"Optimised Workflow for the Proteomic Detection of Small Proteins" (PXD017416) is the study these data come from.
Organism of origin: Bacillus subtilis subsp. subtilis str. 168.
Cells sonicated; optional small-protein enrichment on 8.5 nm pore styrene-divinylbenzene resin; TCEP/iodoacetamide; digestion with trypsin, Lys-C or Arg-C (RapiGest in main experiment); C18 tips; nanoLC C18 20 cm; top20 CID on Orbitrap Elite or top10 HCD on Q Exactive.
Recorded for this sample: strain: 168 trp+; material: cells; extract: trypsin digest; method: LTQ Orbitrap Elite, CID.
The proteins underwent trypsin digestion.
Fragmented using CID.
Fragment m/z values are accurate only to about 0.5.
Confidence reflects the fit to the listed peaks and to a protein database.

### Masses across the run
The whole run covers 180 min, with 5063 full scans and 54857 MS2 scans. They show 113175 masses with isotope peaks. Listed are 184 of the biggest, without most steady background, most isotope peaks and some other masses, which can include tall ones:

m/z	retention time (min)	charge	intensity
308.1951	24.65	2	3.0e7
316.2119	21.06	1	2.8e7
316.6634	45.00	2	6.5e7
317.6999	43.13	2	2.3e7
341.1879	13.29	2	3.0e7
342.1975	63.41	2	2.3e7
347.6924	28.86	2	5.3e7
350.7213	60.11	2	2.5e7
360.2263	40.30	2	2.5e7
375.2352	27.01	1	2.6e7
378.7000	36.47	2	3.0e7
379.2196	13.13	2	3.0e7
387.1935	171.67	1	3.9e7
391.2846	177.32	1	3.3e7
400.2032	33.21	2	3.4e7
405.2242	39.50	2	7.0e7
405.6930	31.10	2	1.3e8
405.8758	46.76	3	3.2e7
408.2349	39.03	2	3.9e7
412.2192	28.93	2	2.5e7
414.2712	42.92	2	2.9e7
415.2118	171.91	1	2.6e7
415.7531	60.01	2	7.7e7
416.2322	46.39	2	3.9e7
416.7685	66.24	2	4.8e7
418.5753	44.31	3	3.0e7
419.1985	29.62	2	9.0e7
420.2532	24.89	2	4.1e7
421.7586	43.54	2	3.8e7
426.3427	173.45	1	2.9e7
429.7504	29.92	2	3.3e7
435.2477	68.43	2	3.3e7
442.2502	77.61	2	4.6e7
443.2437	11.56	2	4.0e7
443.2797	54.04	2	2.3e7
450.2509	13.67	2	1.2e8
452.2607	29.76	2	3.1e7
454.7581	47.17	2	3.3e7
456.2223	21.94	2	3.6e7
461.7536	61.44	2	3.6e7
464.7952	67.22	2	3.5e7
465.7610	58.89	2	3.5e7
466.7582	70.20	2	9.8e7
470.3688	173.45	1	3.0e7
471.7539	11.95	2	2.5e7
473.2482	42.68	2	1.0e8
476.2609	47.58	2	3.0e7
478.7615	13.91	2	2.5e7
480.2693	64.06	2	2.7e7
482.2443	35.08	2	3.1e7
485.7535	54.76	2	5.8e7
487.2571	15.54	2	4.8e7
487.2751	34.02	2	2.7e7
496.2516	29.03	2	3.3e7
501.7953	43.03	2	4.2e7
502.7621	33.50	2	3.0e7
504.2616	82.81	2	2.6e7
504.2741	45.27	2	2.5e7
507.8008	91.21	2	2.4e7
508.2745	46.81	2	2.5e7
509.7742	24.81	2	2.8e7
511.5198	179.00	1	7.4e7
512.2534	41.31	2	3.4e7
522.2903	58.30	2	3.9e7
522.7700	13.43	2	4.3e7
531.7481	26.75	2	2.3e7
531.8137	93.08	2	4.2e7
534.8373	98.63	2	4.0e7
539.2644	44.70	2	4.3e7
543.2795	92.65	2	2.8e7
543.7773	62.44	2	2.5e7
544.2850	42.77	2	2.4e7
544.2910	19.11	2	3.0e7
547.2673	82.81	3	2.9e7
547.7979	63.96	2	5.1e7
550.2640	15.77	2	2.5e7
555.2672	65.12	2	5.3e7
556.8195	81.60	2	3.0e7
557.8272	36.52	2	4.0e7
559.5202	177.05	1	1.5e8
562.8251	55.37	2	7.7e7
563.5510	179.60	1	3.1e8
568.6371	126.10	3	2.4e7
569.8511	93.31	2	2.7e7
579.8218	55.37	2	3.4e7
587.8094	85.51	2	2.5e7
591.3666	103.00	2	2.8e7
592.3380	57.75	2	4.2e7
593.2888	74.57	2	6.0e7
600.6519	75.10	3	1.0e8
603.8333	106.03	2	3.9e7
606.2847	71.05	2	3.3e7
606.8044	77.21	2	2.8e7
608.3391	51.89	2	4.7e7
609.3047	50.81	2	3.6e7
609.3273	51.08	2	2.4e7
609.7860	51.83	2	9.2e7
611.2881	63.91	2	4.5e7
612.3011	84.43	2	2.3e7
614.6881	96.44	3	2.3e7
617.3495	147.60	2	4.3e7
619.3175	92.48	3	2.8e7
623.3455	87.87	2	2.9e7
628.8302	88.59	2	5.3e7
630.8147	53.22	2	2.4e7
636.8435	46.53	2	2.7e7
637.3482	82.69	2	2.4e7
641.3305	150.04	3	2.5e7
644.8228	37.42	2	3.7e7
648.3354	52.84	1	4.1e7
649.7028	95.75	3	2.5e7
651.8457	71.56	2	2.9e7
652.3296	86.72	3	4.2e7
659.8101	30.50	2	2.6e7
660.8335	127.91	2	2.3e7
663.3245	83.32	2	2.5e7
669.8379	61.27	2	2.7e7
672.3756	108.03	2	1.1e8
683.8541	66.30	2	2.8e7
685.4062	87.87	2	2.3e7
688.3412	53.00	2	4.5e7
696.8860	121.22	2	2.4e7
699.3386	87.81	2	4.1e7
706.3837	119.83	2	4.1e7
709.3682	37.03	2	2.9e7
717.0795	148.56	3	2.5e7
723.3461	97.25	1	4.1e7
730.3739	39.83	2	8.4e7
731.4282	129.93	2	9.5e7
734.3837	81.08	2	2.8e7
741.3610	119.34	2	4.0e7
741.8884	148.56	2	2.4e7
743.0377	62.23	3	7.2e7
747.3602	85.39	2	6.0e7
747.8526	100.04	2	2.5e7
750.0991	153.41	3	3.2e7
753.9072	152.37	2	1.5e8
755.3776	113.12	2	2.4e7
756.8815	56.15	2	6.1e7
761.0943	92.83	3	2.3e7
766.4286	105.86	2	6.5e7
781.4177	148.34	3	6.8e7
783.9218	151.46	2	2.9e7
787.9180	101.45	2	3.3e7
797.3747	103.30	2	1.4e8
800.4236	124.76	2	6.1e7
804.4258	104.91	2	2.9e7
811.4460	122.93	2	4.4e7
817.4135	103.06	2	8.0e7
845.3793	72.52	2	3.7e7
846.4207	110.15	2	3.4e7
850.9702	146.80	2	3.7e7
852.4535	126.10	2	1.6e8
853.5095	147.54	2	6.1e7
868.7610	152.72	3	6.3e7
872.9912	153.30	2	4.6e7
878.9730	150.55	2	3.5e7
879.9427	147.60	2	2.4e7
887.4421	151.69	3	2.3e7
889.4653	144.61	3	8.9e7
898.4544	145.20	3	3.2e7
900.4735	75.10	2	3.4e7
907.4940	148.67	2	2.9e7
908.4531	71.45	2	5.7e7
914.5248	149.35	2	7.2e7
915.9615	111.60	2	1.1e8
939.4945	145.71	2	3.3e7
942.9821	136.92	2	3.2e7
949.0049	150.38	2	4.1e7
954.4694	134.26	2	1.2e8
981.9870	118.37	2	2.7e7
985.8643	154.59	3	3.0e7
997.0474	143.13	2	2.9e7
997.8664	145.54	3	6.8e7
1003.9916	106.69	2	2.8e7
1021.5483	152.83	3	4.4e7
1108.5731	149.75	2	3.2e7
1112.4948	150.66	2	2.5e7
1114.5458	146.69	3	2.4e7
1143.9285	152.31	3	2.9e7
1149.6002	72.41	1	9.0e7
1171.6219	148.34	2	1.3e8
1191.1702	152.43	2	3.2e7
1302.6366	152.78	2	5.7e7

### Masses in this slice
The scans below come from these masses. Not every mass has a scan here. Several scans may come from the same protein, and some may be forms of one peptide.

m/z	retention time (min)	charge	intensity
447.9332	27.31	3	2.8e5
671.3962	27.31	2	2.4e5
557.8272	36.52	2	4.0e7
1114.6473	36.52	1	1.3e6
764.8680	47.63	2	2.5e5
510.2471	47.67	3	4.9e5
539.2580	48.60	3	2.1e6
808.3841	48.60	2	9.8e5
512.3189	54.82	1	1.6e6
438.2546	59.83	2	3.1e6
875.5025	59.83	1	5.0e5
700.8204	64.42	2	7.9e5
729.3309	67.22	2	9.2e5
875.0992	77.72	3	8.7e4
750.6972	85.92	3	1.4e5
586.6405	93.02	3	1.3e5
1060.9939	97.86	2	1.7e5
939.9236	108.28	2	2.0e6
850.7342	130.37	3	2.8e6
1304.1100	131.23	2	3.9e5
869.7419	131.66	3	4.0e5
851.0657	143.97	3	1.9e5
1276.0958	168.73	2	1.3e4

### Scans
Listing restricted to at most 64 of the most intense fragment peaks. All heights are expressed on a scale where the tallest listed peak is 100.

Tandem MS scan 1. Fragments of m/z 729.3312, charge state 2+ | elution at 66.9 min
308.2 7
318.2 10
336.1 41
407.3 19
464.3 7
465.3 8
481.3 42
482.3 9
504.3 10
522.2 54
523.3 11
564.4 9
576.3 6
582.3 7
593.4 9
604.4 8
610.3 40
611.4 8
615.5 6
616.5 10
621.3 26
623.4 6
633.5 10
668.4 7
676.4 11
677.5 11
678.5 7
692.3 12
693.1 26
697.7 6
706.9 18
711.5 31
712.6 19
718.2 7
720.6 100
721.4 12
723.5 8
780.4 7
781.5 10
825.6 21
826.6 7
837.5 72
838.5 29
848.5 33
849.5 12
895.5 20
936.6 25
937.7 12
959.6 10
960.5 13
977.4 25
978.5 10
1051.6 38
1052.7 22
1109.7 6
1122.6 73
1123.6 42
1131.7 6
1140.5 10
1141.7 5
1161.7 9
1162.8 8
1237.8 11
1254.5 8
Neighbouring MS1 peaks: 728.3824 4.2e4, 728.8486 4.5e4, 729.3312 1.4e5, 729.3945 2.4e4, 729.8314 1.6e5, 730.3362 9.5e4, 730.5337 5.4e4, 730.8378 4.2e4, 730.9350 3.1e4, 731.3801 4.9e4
Shortlist:
- [+57.0215]-YDADVNLEYNGK (medium)
- YD[+57.0215]ADVNLEYNGK (very low)
Source protein: Phosphocarrier protein HPr (ptsH, P08877), if the peptide is right
Peak assignments, taking the likeliest candidate: a2 308.2; y3 or b2-H2O 318.2; b2 336.1; b3 407.3; y4-NH3 464.3; y4 481.3; y4 isotope 482.3; b4-H2O 504.3; b4 522.2; b4 isotope 523.3; a5 or y5-NH3 593.4; y5 610.3; y5 isotope 611.4; b5 621.3; b6-NH3 718.2; precursor-H2O²⁺ 720.6; y6 723.5; y7 837.5; y7 isotope 838.5; b7 848.5; b7 isotope 849.5; y8 936.6; y8 isotope 937.7; b8-H2O 959.6; b8-NH3 960.5; b8 977.4; b8 isotope 978.5; y9 1051.6; y9 isotope 1052.7; y10 1122.6; y10 isotope 1123.6; b9 1140.5; b9 isotope 1141.7; y11 1237.8; b10 1254.5

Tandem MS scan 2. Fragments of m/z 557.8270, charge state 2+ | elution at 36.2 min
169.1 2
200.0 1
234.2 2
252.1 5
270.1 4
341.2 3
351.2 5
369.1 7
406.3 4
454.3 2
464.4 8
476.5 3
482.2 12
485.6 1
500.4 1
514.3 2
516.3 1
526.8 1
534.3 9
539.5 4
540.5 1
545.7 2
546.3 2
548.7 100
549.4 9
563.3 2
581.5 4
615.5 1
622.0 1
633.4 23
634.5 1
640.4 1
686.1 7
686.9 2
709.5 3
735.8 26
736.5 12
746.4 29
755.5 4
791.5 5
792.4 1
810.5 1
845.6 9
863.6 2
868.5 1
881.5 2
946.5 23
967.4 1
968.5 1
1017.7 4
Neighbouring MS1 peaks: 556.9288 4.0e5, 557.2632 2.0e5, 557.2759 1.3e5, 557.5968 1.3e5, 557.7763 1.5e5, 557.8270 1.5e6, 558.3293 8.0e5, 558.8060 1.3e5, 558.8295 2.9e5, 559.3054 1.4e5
Shortlist:
- PATVLVQTASK (high)
Source protein: Phosphocarrier protein HPr (ptsH, P08877)
Peak assignments: b3-H2O 252.1; b3 270.1; a4 341.2; b4-H2O 351.2; b4 369.1; y4 406.3; a5 454.3; b5-H2O 464.4; b5 482.2; y5 534.3; precursor-H2O²⁺ 548.7; b6 581.5; y6 633.4; y6 isotope 634.5; b7 709.5; y7 746.4; y8 845.6; b9 881.5; y9 946.5; y10 1017.7

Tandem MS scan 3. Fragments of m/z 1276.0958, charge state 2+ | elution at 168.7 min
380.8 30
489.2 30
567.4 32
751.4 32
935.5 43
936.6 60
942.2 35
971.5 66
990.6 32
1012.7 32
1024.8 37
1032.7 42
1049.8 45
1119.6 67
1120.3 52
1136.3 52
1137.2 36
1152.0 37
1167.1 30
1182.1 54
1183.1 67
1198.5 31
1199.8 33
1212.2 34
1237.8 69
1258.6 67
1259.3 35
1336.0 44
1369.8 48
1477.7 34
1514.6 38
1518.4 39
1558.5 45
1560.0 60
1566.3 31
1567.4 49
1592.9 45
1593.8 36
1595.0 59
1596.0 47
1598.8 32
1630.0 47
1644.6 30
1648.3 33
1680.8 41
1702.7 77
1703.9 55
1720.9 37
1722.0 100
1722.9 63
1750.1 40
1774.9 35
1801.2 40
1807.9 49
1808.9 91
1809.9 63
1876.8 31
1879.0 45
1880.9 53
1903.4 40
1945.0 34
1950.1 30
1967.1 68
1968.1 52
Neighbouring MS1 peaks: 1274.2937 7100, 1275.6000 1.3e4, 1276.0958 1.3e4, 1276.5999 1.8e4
Shortlist:
- GAEITISASGADENDALNALEETMK as its M+1 isotope (low)
Source protein: Phosphocarrier protein HPr (ptsH, P08877), if the peptide is right
Peak assignments: b6-H2O 567.4; y8 935.5; y10 1119.6; y13 1477.7; y14 1592.9; y14 isotope 1593.8; y16 1720.9; y17 1807.9; y18 1879.0

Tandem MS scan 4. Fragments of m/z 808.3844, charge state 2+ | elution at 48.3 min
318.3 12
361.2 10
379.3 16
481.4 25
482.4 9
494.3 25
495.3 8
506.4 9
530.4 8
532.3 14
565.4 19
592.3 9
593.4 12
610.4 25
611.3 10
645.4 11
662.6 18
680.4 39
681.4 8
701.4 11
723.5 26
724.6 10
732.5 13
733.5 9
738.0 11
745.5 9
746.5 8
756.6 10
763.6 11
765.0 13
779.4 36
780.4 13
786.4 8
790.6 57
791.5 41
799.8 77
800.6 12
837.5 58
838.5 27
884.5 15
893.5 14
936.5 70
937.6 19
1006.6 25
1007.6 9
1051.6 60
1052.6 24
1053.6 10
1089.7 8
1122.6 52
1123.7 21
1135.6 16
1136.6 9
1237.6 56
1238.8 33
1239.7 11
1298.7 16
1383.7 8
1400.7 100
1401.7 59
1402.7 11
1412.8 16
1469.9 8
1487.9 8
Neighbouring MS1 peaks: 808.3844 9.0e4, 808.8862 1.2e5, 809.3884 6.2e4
Shortlist:
- SKYDADVNLEYNGK (high)
Source protein: Phosphocarrier protein HPr (ptsH, P08877)
Peak assignments: y3 318.3; b3-H2O 361.2; b3 379.3; y4 481.4; y4 isotope 482.4; b4 494.3; b4 isotope 495.3; b5 565.4; y5-H2O 592.3; y5 610.4; y5 isotope 611.3; b6 680.4; b6 isotope 681.4; y6 723.5; y6 isotope 724.6; y13²⁺ 765.0; b7 779.4; b7 isotope 780.4; precursor-H2O²⁺ 799.8; y7 837.5; y7 isotope 838.5; b8 893.5; y8 936.5; y8 isotope 937.6; b9 1006.6; b9 isotope 1007.6; y9 1051.6; y9 isotope 1052.6; y10 1122.6; y10 isotope 1123.7; b10 1135.6; b10 isotope 1136.6; y11 1237.6; y11 isotope 1238.8; b11 1298.7; y12-NH3 1383.7; y12 1400.7; y12 isotope 1401.7; b12 1412.8; b13 1469.9

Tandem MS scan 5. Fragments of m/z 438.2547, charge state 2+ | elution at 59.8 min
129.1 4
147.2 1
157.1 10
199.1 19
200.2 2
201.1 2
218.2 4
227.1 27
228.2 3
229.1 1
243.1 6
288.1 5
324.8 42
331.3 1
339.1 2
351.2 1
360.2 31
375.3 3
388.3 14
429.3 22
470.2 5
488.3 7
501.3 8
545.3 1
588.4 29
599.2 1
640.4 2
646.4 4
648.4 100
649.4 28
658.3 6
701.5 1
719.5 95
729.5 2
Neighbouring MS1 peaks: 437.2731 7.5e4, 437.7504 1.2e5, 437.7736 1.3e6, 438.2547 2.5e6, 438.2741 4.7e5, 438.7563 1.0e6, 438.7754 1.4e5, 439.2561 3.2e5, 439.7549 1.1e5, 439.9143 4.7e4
Shortlist:
- GVMSLGIAK (high)
Source protein: Phosphocarrier protein HPr (ptsH, P08877)
Peak assignments: y1 147.2; b2 157.1; y2 218.2; b3 288.1; y3 331.3; y7²⁺ 360.2; b4 375.3; y4 388.3; precursor-H2O²⁺ 429.3; b5-H2O 470.2; b5 488.3; y5 501.3; b6 545.3; y6 588.4; b7-H2O 640.4; b7 658.3; y7 719.5; b8 729.5

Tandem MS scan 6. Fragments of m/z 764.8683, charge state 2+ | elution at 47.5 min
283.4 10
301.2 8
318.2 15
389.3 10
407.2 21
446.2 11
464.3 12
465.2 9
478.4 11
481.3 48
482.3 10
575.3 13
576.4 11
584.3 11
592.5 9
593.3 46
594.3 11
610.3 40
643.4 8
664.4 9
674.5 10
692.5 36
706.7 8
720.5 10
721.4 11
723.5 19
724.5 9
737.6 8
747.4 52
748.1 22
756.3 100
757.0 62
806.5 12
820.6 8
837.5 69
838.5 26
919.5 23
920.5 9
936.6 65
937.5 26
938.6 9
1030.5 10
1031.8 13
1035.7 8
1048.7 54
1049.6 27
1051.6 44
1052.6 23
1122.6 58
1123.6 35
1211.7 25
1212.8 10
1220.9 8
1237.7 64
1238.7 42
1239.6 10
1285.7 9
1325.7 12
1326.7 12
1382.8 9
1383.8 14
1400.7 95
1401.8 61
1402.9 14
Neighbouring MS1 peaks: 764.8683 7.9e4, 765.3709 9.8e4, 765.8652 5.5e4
Relative to scan 4, this peptide measures about 87.03 Da lighter. Shared peaks include scan 4's y5, y6, y7, y8, y9, y10, y11 and y12. Moved by the same mass: that scan's b4 to 407.2 (b3 here), b5 to 478.4 (b4 here), b6 to 593.3 (b5 here), b7 to 692.5 (b6 here), b8 to 806.5 (b7 here).
Shortlist:
- KYDADVNLEYNGK (high)
Source protein: Phosphocarrier protein HPr (ptsH, P08877)
Peak assignments: y3-NH3 301.2; y3 318.2; b3-H2O 389.3; b3 407.2; y4-NH3 464.3; b4 478.4; y4 481.3; y4 isotope 482.3; b5-H2O 575.3; b5 593.3; b5 isotope 594.3; y5 610.3; a6 664.4; b6-H2O 674.5; b6 692.5; y6 723.5; y6 isotope 724.5; precursor-H2O²⁺ 756.3; b7 806.5; y7 837.5; y7 isotope 838.5; b8 919.5; b8 isotope 920.5; y8 936.6; y8 isotope 937.5; b9-H2O 1030.5; b9 1048.7; b9 isotope 1049.6; y9 1051.6; y9 isotope 1052.6; y10 1122.6; y10 isotope 1123.6; b10 1211.7; b10 isotope 1212.8; y11 1237.7; y11 isotope 1238.7; b11 1325.7; b11 isotope 1326.7; b12 1382.8; y12 1400.7; y12 isotope 1401.8

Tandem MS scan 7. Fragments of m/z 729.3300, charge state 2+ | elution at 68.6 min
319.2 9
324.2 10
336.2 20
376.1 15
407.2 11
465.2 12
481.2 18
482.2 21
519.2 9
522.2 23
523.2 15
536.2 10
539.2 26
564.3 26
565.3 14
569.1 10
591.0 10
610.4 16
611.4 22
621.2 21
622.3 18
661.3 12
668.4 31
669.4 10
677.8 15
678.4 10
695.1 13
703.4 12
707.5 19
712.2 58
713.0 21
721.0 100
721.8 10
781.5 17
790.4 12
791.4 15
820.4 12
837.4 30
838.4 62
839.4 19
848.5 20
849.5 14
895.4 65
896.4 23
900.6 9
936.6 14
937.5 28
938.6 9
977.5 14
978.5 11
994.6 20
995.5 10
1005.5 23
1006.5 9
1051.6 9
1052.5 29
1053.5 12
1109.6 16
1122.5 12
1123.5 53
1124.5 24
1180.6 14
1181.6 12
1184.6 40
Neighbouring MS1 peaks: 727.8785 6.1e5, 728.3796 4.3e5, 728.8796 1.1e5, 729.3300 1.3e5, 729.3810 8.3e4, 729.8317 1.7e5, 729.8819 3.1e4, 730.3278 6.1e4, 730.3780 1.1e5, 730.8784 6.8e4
Against scan 6, the neutral mass is about 71.08 Da lighter. Recurring here: scan 6's y4, y7, y8 and y9. Shifted by that mass: scan 6's b3 to 336.2 (b2 here), b4 to 407.2 (b3 here), b5 to 522.2 (b4 here), b6 to 621.2 (b5 here), b8 to 848.5 (b7 here).
Shortlist:
- [+57.0215]-YDADVNLEYNGK (medium)
Source protein: Phosphocarrier protein HPr (ptsH, P08877), if the peptide is right
Peak assignments: b2 336.2; b3 407.2; y4 481.2; b4 522.2; y5 or y11-H2O²⁺ 610.4; b5 621.2; y7-NH3 or a7 820.4; y7 837.4; b7 848.5; b7 isotope 849.5; y8 936.6; b8 977.5; b8 isotope 978.5; y9 1051.6; y10 or b9-H2O 1122.5; b9-NH3 1123.5; b9-NH3 isotope 1124.5

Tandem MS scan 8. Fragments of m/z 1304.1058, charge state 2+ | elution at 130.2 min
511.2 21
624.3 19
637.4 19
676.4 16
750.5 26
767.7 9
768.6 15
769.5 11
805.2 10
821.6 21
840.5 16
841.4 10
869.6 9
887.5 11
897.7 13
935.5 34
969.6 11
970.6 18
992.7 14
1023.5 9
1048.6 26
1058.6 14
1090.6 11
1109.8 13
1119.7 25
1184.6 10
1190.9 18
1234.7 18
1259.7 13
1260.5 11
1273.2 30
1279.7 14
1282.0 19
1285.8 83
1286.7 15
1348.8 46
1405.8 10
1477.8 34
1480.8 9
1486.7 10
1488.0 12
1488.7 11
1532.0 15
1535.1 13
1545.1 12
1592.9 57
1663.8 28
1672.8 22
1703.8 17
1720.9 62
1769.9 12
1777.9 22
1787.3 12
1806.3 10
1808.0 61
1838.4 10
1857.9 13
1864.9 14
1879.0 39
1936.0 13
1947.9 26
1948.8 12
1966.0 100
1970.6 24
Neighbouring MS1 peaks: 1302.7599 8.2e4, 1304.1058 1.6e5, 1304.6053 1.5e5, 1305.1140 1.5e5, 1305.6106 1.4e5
Shortlist:
- [+57.0215]-GAEITISASGADENDALNALEETMK (low)
- GAE[+57.0215]ITISASGADENDALNALEETMK (very low)
Source protein: Phosphocarrier protein HPr (ptsH, P08877), if the peptide is right
Peak assignments, taking the likeliest candidate: y5 637.4; y6 750.5; y7 821.6; b9-H2O 869.6; b9 887.5; y8 935.5; y9 1048.6; y21²⁺ 1090.6; y10 1119.7; y11 1234.7; b13 1259.7; y12 1348.8; y13 1477.8; b15 1488.7; y14 1592.9; y15 1663.8; b17 1672.8; y16 1720.9; b18-NH3 1769.9; y17 1808.0; b19 1857.9; y18 1879.0; y19-H2O 1947.9; y19-H2O isotope 1948.8; y19 1966.0

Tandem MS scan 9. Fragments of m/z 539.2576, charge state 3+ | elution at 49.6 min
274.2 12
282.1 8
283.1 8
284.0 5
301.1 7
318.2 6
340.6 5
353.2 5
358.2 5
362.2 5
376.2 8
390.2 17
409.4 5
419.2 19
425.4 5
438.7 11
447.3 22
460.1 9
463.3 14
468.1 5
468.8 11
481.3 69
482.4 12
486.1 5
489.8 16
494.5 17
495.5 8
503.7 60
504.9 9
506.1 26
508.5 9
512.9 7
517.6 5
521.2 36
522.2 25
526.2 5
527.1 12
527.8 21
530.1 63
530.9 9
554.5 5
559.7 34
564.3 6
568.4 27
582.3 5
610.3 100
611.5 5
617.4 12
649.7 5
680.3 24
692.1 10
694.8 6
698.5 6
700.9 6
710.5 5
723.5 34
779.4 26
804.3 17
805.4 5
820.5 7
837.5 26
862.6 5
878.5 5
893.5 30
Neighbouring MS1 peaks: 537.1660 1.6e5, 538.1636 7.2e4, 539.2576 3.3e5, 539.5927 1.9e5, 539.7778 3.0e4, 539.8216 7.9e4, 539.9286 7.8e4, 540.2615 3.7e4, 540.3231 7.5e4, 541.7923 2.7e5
The same neutral mass as scan 4, in a different charge state. Recurring here: that scan's b6, b7, b8, y3, y4, y5, y6 and y7.
Shortlist:
- SKYDADVNLEYNGK (high)
Source protein: Phosphocarrier protein HPr (ptsH, P08877)
Peak assignments: y3 318.2; b7²⁺ 390.2; y7²⁺ 419.2; b8²⁺ 447.3; y4-H2O 463.3; y8²⁺ 468.8; y4 481.3; y4 isotope 482.4; b9²⁺ 503.7; y9²⁺ 526.2; b10²⁺ 568.4; y5 610.3; y5 isotope 611.5; b6 680.3; y12²⁺ 700.9; y6 723.5; b7 779.4; y7-NH3 820.5; y7 837.5; b8 893.5

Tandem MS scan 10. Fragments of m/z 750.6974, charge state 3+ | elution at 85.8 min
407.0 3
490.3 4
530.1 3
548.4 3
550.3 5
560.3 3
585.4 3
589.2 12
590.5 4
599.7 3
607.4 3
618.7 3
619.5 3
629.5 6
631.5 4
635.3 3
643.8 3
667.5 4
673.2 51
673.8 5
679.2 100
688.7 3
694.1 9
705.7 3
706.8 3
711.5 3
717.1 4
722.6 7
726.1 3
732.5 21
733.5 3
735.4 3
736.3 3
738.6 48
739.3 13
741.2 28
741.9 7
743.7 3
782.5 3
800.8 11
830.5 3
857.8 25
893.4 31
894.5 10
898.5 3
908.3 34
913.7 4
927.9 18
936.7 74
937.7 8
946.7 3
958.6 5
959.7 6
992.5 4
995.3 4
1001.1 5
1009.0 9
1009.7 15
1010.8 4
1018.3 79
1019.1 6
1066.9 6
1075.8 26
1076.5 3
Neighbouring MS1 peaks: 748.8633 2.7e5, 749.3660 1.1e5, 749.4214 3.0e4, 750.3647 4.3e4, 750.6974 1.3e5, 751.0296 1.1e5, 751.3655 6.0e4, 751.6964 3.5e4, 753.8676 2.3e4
Shortlist:
- VDYGTNNVTNLVEYNYDKK as its M+1 isotope (medium)
- VDYGTNNVTN[+0.9840]LVEYNYDKK (very low)
Source protein: Putative lipoprotein YerB (yerB, O34968)
Peak assignments, taking the likeliest candidate: y17³⁺ 679.2; y11²⁺ 694.1; y13²⁺ 800.8; y6 830.5; y14²⁺ 857.8; y15²⁺ 908.3; y16-H2O²⁺ or y16-NH3²⁺ 927.9; y16²⁺ 936.7; y17-H2O²⁺ 1009.0; y17²⁺ 1018.3; y18²⁺ 1075.8

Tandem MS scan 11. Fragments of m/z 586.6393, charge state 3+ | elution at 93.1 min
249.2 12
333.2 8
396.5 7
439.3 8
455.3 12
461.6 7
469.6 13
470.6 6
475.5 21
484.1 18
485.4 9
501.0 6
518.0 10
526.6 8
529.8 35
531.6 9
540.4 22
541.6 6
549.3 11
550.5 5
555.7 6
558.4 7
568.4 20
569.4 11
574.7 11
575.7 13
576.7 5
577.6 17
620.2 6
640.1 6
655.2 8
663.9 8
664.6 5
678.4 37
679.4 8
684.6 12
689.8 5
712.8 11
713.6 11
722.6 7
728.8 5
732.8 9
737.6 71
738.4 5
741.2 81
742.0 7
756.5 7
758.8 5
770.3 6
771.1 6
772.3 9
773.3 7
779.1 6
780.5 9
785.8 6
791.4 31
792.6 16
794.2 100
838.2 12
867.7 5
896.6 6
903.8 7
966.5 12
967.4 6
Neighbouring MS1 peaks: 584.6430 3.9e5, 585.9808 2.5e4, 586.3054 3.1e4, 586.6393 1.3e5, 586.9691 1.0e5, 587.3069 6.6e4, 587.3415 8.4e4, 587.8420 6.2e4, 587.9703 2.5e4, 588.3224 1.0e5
Shortlist:
- GLLFQHGNVIETDWK as its M+1 isotope (high)
Source protein: Putative lipoprotein YerB (yerB, O34968)
Peak assignments: y2 333.2; b9²⁺ 484.1; y13³⁺ 529.8; y9²⁺ or b10-H2O²⁺ 531.6; b10²⁺ 540.4; y4 549.3; y11²⁺ 663.9; y5 678.4; y5 isotope 679.4; b13²⁺ 712.8; y12²⁺ 737.6; y6 791.4; y6 isotope 792.6; y13²⁺ 794.2; b8 867.7; b9 966.5; b9 isotope 967.4

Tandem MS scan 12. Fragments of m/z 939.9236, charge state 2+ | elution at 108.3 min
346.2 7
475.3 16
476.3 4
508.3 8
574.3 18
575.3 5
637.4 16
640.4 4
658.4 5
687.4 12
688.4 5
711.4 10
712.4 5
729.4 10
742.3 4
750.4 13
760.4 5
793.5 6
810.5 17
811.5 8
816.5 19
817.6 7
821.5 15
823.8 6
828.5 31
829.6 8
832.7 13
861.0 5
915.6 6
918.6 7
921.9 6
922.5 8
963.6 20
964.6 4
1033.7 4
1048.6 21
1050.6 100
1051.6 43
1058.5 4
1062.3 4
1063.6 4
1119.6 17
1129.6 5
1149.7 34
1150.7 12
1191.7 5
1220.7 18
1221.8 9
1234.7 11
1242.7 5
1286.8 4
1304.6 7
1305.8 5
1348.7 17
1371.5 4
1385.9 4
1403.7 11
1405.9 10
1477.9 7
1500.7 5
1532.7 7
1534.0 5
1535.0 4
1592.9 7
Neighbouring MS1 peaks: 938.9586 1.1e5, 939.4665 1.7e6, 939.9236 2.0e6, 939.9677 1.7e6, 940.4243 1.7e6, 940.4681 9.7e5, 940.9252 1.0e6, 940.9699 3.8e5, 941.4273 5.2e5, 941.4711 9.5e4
Shortlist:
- ASGADENDALNALEETMK (high)
Source protein: Phosphocarrier protein HPr (ptsH, P08877)
Peak assignments: y4 508.3; y5 637.4; b8-H2O 742.3; y6 750.4; b8 760.4; y7 821.5; y15²⁺ 832.7; y16²⁺ 861.0; y8-NH3 918.6; y9 1048.6; b11 1058.5; y10 1119.6; b12 1129.6; y11 1234.7; b13 1242.7; y12 1348.7; b14 1371.5; b15 1500.7; y14 1592.9

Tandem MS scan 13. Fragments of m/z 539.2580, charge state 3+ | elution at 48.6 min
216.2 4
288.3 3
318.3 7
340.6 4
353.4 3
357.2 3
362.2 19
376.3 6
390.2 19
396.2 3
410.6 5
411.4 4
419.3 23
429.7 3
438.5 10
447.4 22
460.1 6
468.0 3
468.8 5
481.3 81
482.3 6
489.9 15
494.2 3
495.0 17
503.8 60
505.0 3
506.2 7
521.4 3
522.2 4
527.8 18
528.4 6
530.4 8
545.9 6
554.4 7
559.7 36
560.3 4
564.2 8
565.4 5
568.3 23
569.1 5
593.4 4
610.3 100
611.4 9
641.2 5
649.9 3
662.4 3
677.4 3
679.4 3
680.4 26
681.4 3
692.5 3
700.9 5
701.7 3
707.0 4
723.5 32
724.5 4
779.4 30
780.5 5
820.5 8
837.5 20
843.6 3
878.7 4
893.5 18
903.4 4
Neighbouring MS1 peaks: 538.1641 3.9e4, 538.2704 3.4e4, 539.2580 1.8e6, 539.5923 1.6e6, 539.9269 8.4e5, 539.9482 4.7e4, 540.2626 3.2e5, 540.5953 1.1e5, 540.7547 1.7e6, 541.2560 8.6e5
Same precursor as scan 9. Shared peaks include that scan's y3, y4, y5, y6, y7, y7²⁺, y8²⁺ and y12²⁺.
Shortlist:
- SKYDADVNLEYNGK (high)
Source protein: Phosphocarrier protein HPr (ptsH, P08877)
Peak assignments: b2 216.2; y3 318.3; b3-NH3 or y6²⁺ 362.2; b7²⁺ 390.2; y7²⁺ 419.3; b8-H2O²⁺ 438.5; b8²⁺ 447.4; y8²⁺ 468.8; y4 481.3; y4 isotope 482.3; b4 494.2; b9-H2O²⁺ 495.0; b9²⁺ 503.8; b10²⁺ 568.3; y5 610.3; y5 isotope 611.4; b11²⁺ 649.9; b6 680.4; b6 isotope 681.4; y12²⁺ 700.9; b12²⁺ 707.0; y6 723.5; y6 isotope 724.5; b7 779.4; b7 isotope 780.5; y7-NH3 820.5; y7 837.5; b8 893.5

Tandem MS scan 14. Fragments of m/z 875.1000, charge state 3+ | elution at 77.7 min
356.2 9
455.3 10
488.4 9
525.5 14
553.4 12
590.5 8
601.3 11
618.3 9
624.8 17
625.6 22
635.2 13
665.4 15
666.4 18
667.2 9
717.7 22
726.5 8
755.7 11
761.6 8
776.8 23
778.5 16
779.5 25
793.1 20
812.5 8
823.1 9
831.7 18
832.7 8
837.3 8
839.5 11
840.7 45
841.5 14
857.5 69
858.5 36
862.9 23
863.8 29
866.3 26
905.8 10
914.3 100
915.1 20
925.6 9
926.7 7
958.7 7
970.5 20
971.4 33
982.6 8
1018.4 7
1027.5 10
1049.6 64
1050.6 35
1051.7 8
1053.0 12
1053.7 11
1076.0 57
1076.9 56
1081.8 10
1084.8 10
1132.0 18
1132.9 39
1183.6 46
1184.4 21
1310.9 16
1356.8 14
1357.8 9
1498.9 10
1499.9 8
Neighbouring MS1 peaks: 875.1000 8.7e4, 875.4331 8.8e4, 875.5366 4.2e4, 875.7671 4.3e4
Shortlist:
- QETNPLLFQTSDAKPANESYNVR as its M+1 isotope (low)
- QETNPLLFQTSDAKPAN[+0.9840]ESYNVR (very low)
- QETNPLLFQTSDAKPANESYN[+0.9840]VR (very low)
Source protein: Putative lipoprotein YerB (yerB, O34968)
Peak assignments, taking the likeliest candidate: y12³⁺ or b4-H2O 455.3; y9²⁺ 525.5; y11²⁺ 624.8; b6-H2O 665.4; b6-NH3 666.4; b6-NH3 isotope 667.2; y20³⁺ 755.7; y14²⁺ 776.8; b14-H2O²⁺ or b7-H2O 778.5; y15²⁺ 840.7; y16²⁺ 914.3; y17²⁺ 970.5; y18²⁺ or b19-H2O²⁺ 1027.5; y9 1049.6; y9 isotope 1050.6; y19²⁺ 1076.0; y20²⁺ 1132.9

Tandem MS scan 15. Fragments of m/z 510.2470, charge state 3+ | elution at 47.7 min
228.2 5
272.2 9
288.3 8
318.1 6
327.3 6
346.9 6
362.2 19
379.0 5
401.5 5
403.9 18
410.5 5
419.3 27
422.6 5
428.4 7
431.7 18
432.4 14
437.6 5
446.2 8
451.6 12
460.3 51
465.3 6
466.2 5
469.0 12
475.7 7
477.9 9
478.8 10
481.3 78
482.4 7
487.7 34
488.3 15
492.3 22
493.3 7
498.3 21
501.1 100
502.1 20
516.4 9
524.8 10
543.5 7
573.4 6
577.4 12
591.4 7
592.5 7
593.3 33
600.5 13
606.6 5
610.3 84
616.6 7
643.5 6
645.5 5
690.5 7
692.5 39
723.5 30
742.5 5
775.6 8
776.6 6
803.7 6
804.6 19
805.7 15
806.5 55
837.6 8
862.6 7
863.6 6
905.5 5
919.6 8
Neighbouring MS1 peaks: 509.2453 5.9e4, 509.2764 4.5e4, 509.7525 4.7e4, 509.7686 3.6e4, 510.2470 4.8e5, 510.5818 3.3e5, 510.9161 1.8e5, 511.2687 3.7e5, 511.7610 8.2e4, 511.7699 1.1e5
The same neutral mass as scan 6, in a different charge state and at about the same time. Shared peaks include that scan's b5, b7, b8, y4, y5, y6 and y7.
Shortlist:
- KYDADVNLEYNGK (high)
Source protein: Phosphocarrier protein HPr (ptsH, P08877)
Peak assignments: b6²⁺ 346.9; y6²⁺ 362.2; b7²⁺ 403.9; y7²⁺ 419.3; b8²⁺ or b4-H2O 460.3; y8²⁺ 469.0; y4 481.3; y4 isotope 482.4; b9²⁺ 524.8; b5 593.3; y5 610.3; y6 723.5; b7 806.5; y7 837.6; b8 919.6

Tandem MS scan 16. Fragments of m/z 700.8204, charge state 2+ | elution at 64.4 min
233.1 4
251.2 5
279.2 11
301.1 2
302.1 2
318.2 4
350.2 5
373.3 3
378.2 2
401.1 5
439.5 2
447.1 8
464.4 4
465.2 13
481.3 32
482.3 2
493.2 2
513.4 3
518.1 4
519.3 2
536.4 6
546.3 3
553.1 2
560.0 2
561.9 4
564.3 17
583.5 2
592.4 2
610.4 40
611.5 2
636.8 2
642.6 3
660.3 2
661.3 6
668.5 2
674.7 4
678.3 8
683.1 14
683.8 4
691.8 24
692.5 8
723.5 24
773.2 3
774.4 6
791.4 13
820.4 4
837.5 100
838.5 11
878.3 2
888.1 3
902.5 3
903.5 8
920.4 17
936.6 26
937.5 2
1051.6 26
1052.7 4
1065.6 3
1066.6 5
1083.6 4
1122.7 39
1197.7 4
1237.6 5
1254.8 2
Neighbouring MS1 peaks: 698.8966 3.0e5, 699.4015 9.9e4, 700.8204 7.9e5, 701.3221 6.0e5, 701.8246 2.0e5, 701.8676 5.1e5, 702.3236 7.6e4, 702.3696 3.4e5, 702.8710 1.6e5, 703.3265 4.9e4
Against scan 15, this peptide measures about 128.09 Da lighter. Shared peaks include that scan's y4, y5, y6 and y7. Shifted by that mass: that scan's b5 to 465.2 (b4 here), b7 to 678.3 (b6 here), b8 to 791.4 (b7 here).
Shortlist:
- YDADVNLEYNGK (high)
Source protein: Phosphocarrier protein HPr (ptsH, P08877)
Peak assignments: a2 251.2; b2 279.2; y3 318.2; b3 350.2; y4-NH3 464.4; b4 465.2; y4 481.3; y4 isotope 482.3; a5 536.4; b5-H2O 546.3; y10²⁺ 561.9; b5 564.3; y5-H2O 592.4; y5 610.4; y5 isotope 611.5; b6-H2O 660.3; b6-NH3 661.3; b6 678.3; precursor-H2O²⁺ 691.8; y6 723.5; b7-NH3 774.4; b7 791.4; y7-NH3 820.4; y7 837.5; y7 isotope 838.5; b8-H2O 902.5; b8-NH3 903.5; b8 920.4; y8 936.6; y8 isotope 937.5; y9 1051.6; y9 isotope 1052.7; b9-H2O 1065.6; b9-NH3 1066.6; b9 1083.6; y10 1122.7; b10 1197.7

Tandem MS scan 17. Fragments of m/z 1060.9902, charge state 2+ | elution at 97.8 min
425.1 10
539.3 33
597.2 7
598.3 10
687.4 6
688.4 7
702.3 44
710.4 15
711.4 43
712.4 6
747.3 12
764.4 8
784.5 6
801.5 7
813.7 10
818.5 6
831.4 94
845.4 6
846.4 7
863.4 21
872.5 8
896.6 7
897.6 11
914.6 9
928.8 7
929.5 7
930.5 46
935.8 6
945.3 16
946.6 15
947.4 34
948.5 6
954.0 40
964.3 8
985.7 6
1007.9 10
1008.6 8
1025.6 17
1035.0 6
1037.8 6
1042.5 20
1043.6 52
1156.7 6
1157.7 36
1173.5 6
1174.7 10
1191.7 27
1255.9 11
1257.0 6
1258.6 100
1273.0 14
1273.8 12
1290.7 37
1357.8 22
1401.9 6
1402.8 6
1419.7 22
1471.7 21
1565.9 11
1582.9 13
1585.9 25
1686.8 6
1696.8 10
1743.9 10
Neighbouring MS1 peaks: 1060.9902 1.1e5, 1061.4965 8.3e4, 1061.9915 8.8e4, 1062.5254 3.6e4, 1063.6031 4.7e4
Shortlist:
- VDYGTNNVTNLVEYNYDK (high)
Source protein: Putative lipoprotein YerB (yerB, O34968)
Peak assignments: y3 425.1; y4 539.3; y5 702.3; b7-NH3 747.3; b7 764.4; y13-H2O²⁺ 784.5; y6 831.4; b8-H2O 845.4; b8-NH3 846.4; b8 863.4; y15²⁺ 872.5; y7 930.5; b9-H2O 946.6; b9-NH3 947.4; b9-NH3 isotope 948.5; y16²⁺ 954.0; b9 964.3; y8 1043.6; y9 1157.7; b11-H2O 1173.5; b11 1191.7; y10 1258.6; b12 1290.7; y11 1357.8; b13-NH3 1402.8; b13 1419.7; y12 1471.7; b14 1582.9; y13 1585.9; y14 1686.8; b15 1696.8; y15 1743.9

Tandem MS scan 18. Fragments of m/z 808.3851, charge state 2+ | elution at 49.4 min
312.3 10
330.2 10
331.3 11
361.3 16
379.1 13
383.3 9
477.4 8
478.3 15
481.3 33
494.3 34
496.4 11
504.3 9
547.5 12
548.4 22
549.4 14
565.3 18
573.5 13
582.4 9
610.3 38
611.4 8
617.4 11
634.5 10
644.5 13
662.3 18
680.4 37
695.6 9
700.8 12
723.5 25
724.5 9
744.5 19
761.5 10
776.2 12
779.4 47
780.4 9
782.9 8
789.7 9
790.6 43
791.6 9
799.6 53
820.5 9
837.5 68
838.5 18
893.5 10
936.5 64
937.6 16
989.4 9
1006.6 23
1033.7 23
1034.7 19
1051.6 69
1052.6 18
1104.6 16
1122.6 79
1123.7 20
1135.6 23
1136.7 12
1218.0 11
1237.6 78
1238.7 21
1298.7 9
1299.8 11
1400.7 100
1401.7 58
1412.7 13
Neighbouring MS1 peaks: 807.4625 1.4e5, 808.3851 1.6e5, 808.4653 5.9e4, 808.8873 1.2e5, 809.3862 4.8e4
The same precursor as scan 4. The peaks in common include scan 4's y5, y6, y7, y8, y9, y10, y11 and y12.
Shortlist:
- SKYDADVNLEYNGK (high)
Source protein: Phosphocarrier protein HPr (ptsH, P08877)
Peak assignments: b3-H2O 361.3; b3 379.1; y4 481.3; b4 494.3; b5 565.3; y5 610.3; y5 isotope 611.4; b6-H2O 662.3; b6 680.4; y6 723.5; y6 isotope 724.5; b7-H2O 761.5; b7 779.4; b7 isotope 780.4; precursor-H2O²⁺ 799.6; y7-NH3 820.5; y7 837.5; y7 isotope 838.5; b8 893.5; y8 936.5; y8 isotope 937.6; b9 1006.6; y9 1051.6; y9 isotope 1052.6; y10-H2O 1104.6; y10 1122.6; y10 isotope 1123.7; b10 1135.6; b10 isotope 1136.7; y11 1237.6; y11 isotope 1238.7; b11 1298.7; y12 1400.7; y12 isotope 1401.7; b12 1412.7

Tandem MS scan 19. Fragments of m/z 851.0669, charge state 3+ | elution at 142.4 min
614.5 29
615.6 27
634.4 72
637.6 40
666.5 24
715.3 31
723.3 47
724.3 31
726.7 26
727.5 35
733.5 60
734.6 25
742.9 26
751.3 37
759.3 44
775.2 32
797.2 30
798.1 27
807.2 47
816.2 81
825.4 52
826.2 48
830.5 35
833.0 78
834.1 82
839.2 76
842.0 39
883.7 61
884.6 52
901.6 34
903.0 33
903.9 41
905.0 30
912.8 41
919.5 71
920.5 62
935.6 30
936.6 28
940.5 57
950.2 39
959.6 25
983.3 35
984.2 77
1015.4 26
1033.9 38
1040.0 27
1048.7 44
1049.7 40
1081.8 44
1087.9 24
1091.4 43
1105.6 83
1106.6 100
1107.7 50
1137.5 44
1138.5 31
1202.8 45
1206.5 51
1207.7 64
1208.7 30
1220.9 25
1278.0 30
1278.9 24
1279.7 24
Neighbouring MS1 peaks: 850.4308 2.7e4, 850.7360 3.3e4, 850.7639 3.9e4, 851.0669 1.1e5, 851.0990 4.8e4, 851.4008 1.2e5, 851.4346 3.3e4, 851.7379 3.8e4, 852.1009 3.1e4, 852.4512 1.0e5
Shortlist:
- GAEITISASGADENDALN[+0.9840]ALEETMK (medium)
- GAEITISASGADEN[+0.9840]DALNALEETMK (very low)
Source protein: Phosphocarrier protein HPr (ptsH, P08877), if the peptide is right
Peak assignments, taking the likeliest candidate: y12-H2O²⁺ 666.5; b16-H2O²⁺ 742.9; y14²⁺ 797.2; b9 830.5; y15²⁺ 833.0; b19²⁺ 901.6; y18²⁺ 940.5; y19²⁺ 984.2; y21²⁺ 1091.4; b23²⁺ 1137.5

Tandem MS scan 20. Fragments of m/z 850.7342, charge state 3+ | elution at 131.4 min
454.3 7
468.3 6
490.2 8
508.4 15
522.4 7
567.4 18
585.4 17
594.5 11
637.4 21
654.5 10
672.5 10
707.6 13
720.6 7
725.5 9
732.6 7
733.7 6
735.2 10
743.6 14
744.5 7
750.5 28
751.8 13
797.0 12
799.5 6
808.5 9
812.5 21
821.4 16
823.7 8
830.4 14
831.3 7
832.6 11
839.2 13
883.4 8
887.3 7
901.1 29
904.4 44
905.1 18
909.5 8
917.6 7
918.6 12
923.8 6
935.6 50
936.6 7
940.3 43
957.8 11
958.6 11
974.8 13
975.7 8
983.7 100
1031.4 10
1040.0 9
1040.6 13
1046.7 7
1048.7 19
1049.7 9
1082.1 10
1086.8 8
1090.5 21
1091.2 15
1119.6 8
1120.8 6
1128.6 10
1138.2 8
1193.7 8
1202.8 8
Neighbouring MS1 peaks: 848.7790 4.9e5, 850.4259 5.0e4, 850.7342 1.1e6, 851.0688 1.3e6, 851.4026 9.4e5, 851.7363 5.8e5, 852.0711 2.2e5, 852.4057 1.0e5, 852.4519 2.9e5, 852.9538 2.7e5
Relative to scan 12, this peptide measures about 671.35 Da heavier. Shared peaks include scan 12's y4, y5, y6, y7, y9, y10 and y15²⁺.
Shortlist:
- GAEITISASGADENDALNALEETMK (high)
Source protein: Phosphocarrier protein HPr (ptsH, P08877)
Peak assignments: b5-H2O 454.3; y8²⁺ 468.3; y4 508.4; b6-H2O 567.4; b6 585.4; y5 637.4; b7-H2O 654.5; b7 672.5; b15-H2O²⁺ 707.6; b8-H2O 725.5; y6-H2O 732.6; b8 743.6; b8 isotope 744.5; y6 750.5; y14²⁺ 797.0; b17-H2O²⁺ 799.5; b17²⁺ 808.5; b9-H2O 812.5; y7 821.4; y15-H2O²⁺ 823.7; y15²⁺ 832.6; b19²⁺ 901.1; y17²⁺ 904.4; y8-H2O 917.6; y8-NH3 918.6; y8 935.6; y8 isotope 936.6; y18²⁺ 940.3; b20²⁺ 957.8; b11 958.6; y19²⁺ 983.7; y20²⁺ 1040.0; y9 1048.7; y9 isotope 1049.7; b22²⁺ 1086.8; y10 1119.6; b24-H2O²⁺ 1193.7; b24²⁺ or y23-H2O²⁺ 1202.8

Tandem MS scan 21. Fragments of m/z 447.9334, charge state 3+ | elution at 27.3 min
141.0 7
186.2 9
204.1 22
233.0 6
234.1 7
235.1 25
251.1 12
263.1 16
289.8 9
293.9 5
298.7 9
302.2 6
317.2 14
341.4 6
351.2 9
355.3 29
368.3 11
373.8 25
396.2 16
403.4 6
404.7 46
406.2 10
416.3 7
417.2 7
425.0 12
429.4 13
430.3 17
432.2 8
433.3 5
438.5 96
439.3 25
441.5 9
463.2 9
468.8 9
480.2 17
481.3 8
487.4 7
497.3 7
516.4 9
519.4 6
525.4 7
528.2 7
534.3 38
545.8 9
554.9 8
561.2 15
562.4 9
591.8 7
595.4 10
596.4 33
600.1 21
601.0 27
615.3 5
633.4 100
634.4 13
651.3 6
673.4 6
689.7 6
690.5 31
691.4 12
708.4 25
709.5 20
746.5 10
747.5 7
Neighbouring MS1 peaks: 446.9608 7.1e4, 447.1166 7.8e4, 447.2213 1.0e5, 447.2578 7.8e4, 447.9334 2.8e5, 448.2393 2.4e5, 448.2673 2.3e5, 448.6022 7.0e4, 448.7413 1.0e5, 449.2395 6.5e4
Against scan 2, this peptide measures about 227.14 Da heavier. The peaks in common include scan 2's y4, y5, y6 and y7. Shifted by that mass: that scan's b3 to 497.3 (b5 here), b4 to 596.4 (b6 here).
Shortlist:
- ARPATVLVQTASK (high)
Source protein: Phosphocarrier protein HPr (ptsH, P08877)
Peak assignments: y2 234.1; b6-H2O²⁺ 289.8; b6²⁺ 298.7; y6²⁺ 317.2; b7²⁺ 355.3; a4 368.3; y7²⁺ 373.8; b4 396.2; b8²⁺ 404.7; y4 406.2; b9²⁺ 468.8; b5-NH3 480.2; b5 497.3; b10²⁺ 519.4; y5 534.3; b11-H2O²⁺ 545.8; b11²⁺ 554.9; b6 596.4; y6-H2O 615.3; y6 633.4; y6 isotope 634.4; y7 746.5

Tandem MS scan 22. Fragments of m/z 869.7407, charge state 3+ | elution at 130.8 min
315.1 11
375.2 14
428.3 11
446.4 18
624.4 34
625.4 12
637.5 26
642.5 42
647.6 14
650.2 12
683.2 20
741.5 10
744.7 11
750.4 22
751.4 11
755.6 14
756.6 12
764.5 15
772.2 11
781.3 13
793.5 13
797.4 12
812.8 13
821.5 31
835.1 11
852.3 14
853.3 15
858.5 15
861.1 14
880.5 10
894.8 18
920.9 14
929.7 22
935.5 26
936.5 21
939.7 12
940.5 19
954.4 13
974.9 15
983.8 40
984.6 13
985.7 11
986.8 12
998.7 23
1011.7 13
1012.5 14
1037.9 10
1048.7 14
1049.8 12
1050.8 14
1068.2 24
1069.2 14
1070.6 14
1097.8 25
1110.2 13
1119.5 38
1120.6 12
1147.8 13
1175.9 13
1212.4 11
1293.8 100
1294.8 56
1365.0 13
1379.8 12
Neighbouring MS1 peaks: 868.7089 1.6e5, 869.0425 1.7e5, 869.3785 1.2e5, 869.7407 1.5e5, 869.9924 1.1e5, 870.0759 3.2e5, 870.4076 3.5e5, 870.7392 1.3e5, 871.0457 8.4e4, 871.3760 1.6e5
Compared with scan 20, this peptide measures about 57.02 Da heavier. Shared peaks include that scan's y5, y6, y7, y8, y9, y10 and y19²⁺. Shifted by that mass, divided by the ion's charge: scan 20's b6 to 642.5, b19²⁺ to 929.7, y15²⁺ to 861.1 (y16²⁺ here).
Shortlist:
- [+57.0215]-GAEITISASGADENDALNALEETMK (medium)
Source protein: Phosphocarrier protein HPr (ptsH, P08877), if the peptide is right
Peak assignments: b3 315.1; b4 428.3; b6-H2O 624.4; b6-H2O isotope 625.4; y5 637.5; b6 642.5; y6 750.4; y6 isotope 751.4; y7 821.5; y16²⁺ 861.1; b19²⁺ 929.7; y8 935.5; y19²⁺ 983.8; y9 1048.7; y9 isotope 1049.8; b21²⁺ 1050.8; y10 1119.5; y10 isotope 1120.6

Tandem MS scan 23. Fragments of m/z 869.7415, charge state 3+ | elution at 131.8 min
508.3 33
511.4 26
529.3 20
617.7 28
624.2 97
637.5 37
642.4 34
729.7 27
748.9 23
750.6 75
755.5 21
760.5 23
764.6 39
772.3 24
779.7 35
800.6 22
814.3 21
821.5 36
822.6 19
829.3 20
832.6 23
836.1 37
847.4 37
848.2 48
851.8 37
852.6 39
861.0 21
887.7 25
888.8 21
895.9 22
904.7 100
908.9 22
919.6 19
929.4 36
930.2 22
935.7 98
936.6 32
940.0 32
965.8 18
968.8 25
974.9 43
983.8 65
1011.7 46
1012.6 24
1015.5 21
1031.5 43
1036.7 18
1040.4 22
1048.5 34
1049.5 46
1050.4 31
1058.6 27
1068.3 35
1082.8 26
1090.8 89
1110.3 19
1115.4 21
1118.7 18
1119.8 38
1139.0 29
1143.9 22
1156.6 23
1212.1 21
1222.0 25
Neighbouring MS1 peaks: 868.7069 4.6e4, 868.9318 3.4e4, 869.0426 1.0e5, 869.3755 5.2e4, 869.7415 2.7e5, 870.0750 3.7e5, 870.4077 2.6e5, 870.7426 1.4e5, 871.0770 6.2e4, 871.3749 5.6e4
Compared with scan 20, this peptide measures about 57.02 Da heavier. Recurring here: that scan's y8, y9, y10, y15²⁺, y17²⁺, y18²⁺, y19²⁺ and y20²⁺. Shifted by that mass, divided by the ion's charge: that scan's b6 to 642.4, b7 to 729.7, b8 to 800.6, b11 to 1015.5, b19²⁺ to 929.4.
Shortlist:
- [+57.0215]-GAEITISASGADENDALNALEETMK (medium)
Source protein: Phosphocarrier protein HPr (ptsH, P08877), if the peptide is right
Peak assignments: y4 508.3; b5-H2O 511.4; b5 529.3; y5 637.5; b6 642.4; b7 729.7; y6 750.6; b8 800.6; y7 821.5; y7 isotope 822.6; y15²⁺ 832.6; y16²⁺ 861.0; b9 887.7; y17²⁺ 904.7; b19²⁺ 929.4; y8 935.7; y8 isotope 936.6; y18²⁺ 940.0; y19²⁺ 983.8; b11 1015.5; y20²⁺ 1040.4; y9 1048.5; y21²⁺ 1090.8; b22²⁺ 1115.4; y10 1119.8

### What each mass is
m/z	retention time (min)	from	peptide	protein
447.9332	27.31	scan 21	ARPATVLVQTASK	ptsH
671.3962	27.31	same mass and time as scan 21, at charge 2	ARPATVLVQTASK	ptsH
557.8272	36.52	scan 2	PATVLVQTASK	ptsH
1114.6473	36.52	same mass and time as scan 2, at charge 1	PATVLVQTASK	ptsH
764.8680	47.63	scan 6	KYDADVNLEYNGK	ptsH
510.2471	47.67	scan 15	KYDADVNLEYNGK	ptsH
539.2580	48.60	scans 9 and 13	SKYDADVNLEYNGK	ptsH
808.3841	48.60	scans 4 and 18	SKYDADVNLEYNGK	ptsH
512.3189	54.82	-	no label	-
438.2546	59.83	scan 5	GVMSLGIAK	ptsH
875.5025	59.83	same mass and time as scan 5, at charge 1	GVMSLGIAK	ptsH
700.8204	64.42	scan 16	YDADVNLEYNGK	ptsH
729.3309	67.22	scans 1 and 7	[+57.0215]-YDADVNLEYNGK (uncertain)	ptsH, if the peptide is right
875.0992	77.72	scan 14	QETNPLLFQTSDAKPANESYNVR as its M+1 isotope (uncertain)	yerB
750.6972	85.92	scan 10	VDYGTNNVTNLVEYNYDKK as its M+1 isotope (uncertain)	yerB
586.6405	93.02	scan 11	GLLFQHGNVIETDWK as its M+1 isotope	yerB
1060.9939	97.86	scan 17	VDYGTNNVTNLVEYNYDK	yerB
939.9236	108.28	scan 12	ASGADENDALNALEETMK	ptsH
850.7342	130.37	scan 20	GAEITISASGADENDALNALEETMK	ptsH
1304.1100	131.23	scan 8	[+57.0215]-GAEITISASGADENDALNALEETMK (only a guess)	ptsH, if the peptide is right
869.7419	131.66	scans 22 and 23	[+57.0215]-GAEITISASGADENDALNALEETMK (uncertain)	ptsH, if the peptide is right
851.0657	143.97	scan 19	GAEITISASGADENDALN[+0.9840]ALEETMK (uncertain)	ptsH, if the peptide is right
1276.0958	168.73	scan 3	GAEITISASGADENDALNALEETMK as its M+1 isotope (uncertain)	ptsH, if the peptide is right

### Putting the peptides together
- Scans 2, 4, 5, 6, 9, 12, 13, 15, 16, 18, 20 and 21: 8 peptides of Phosphocarrier protein HPr (ptsH, P08877). These scans cover residues 16-40 and 49-82 of its 88 residues. Scans 1, 3, 7, 8, 19, 22 and 23 may belong here too.
- Scans 10, 11, 14 and 17: 4 peptides of Putative lipoprotein YerB (yerB, O34968). These scans cover residues 182-223 and 276-290 of its 331 residues.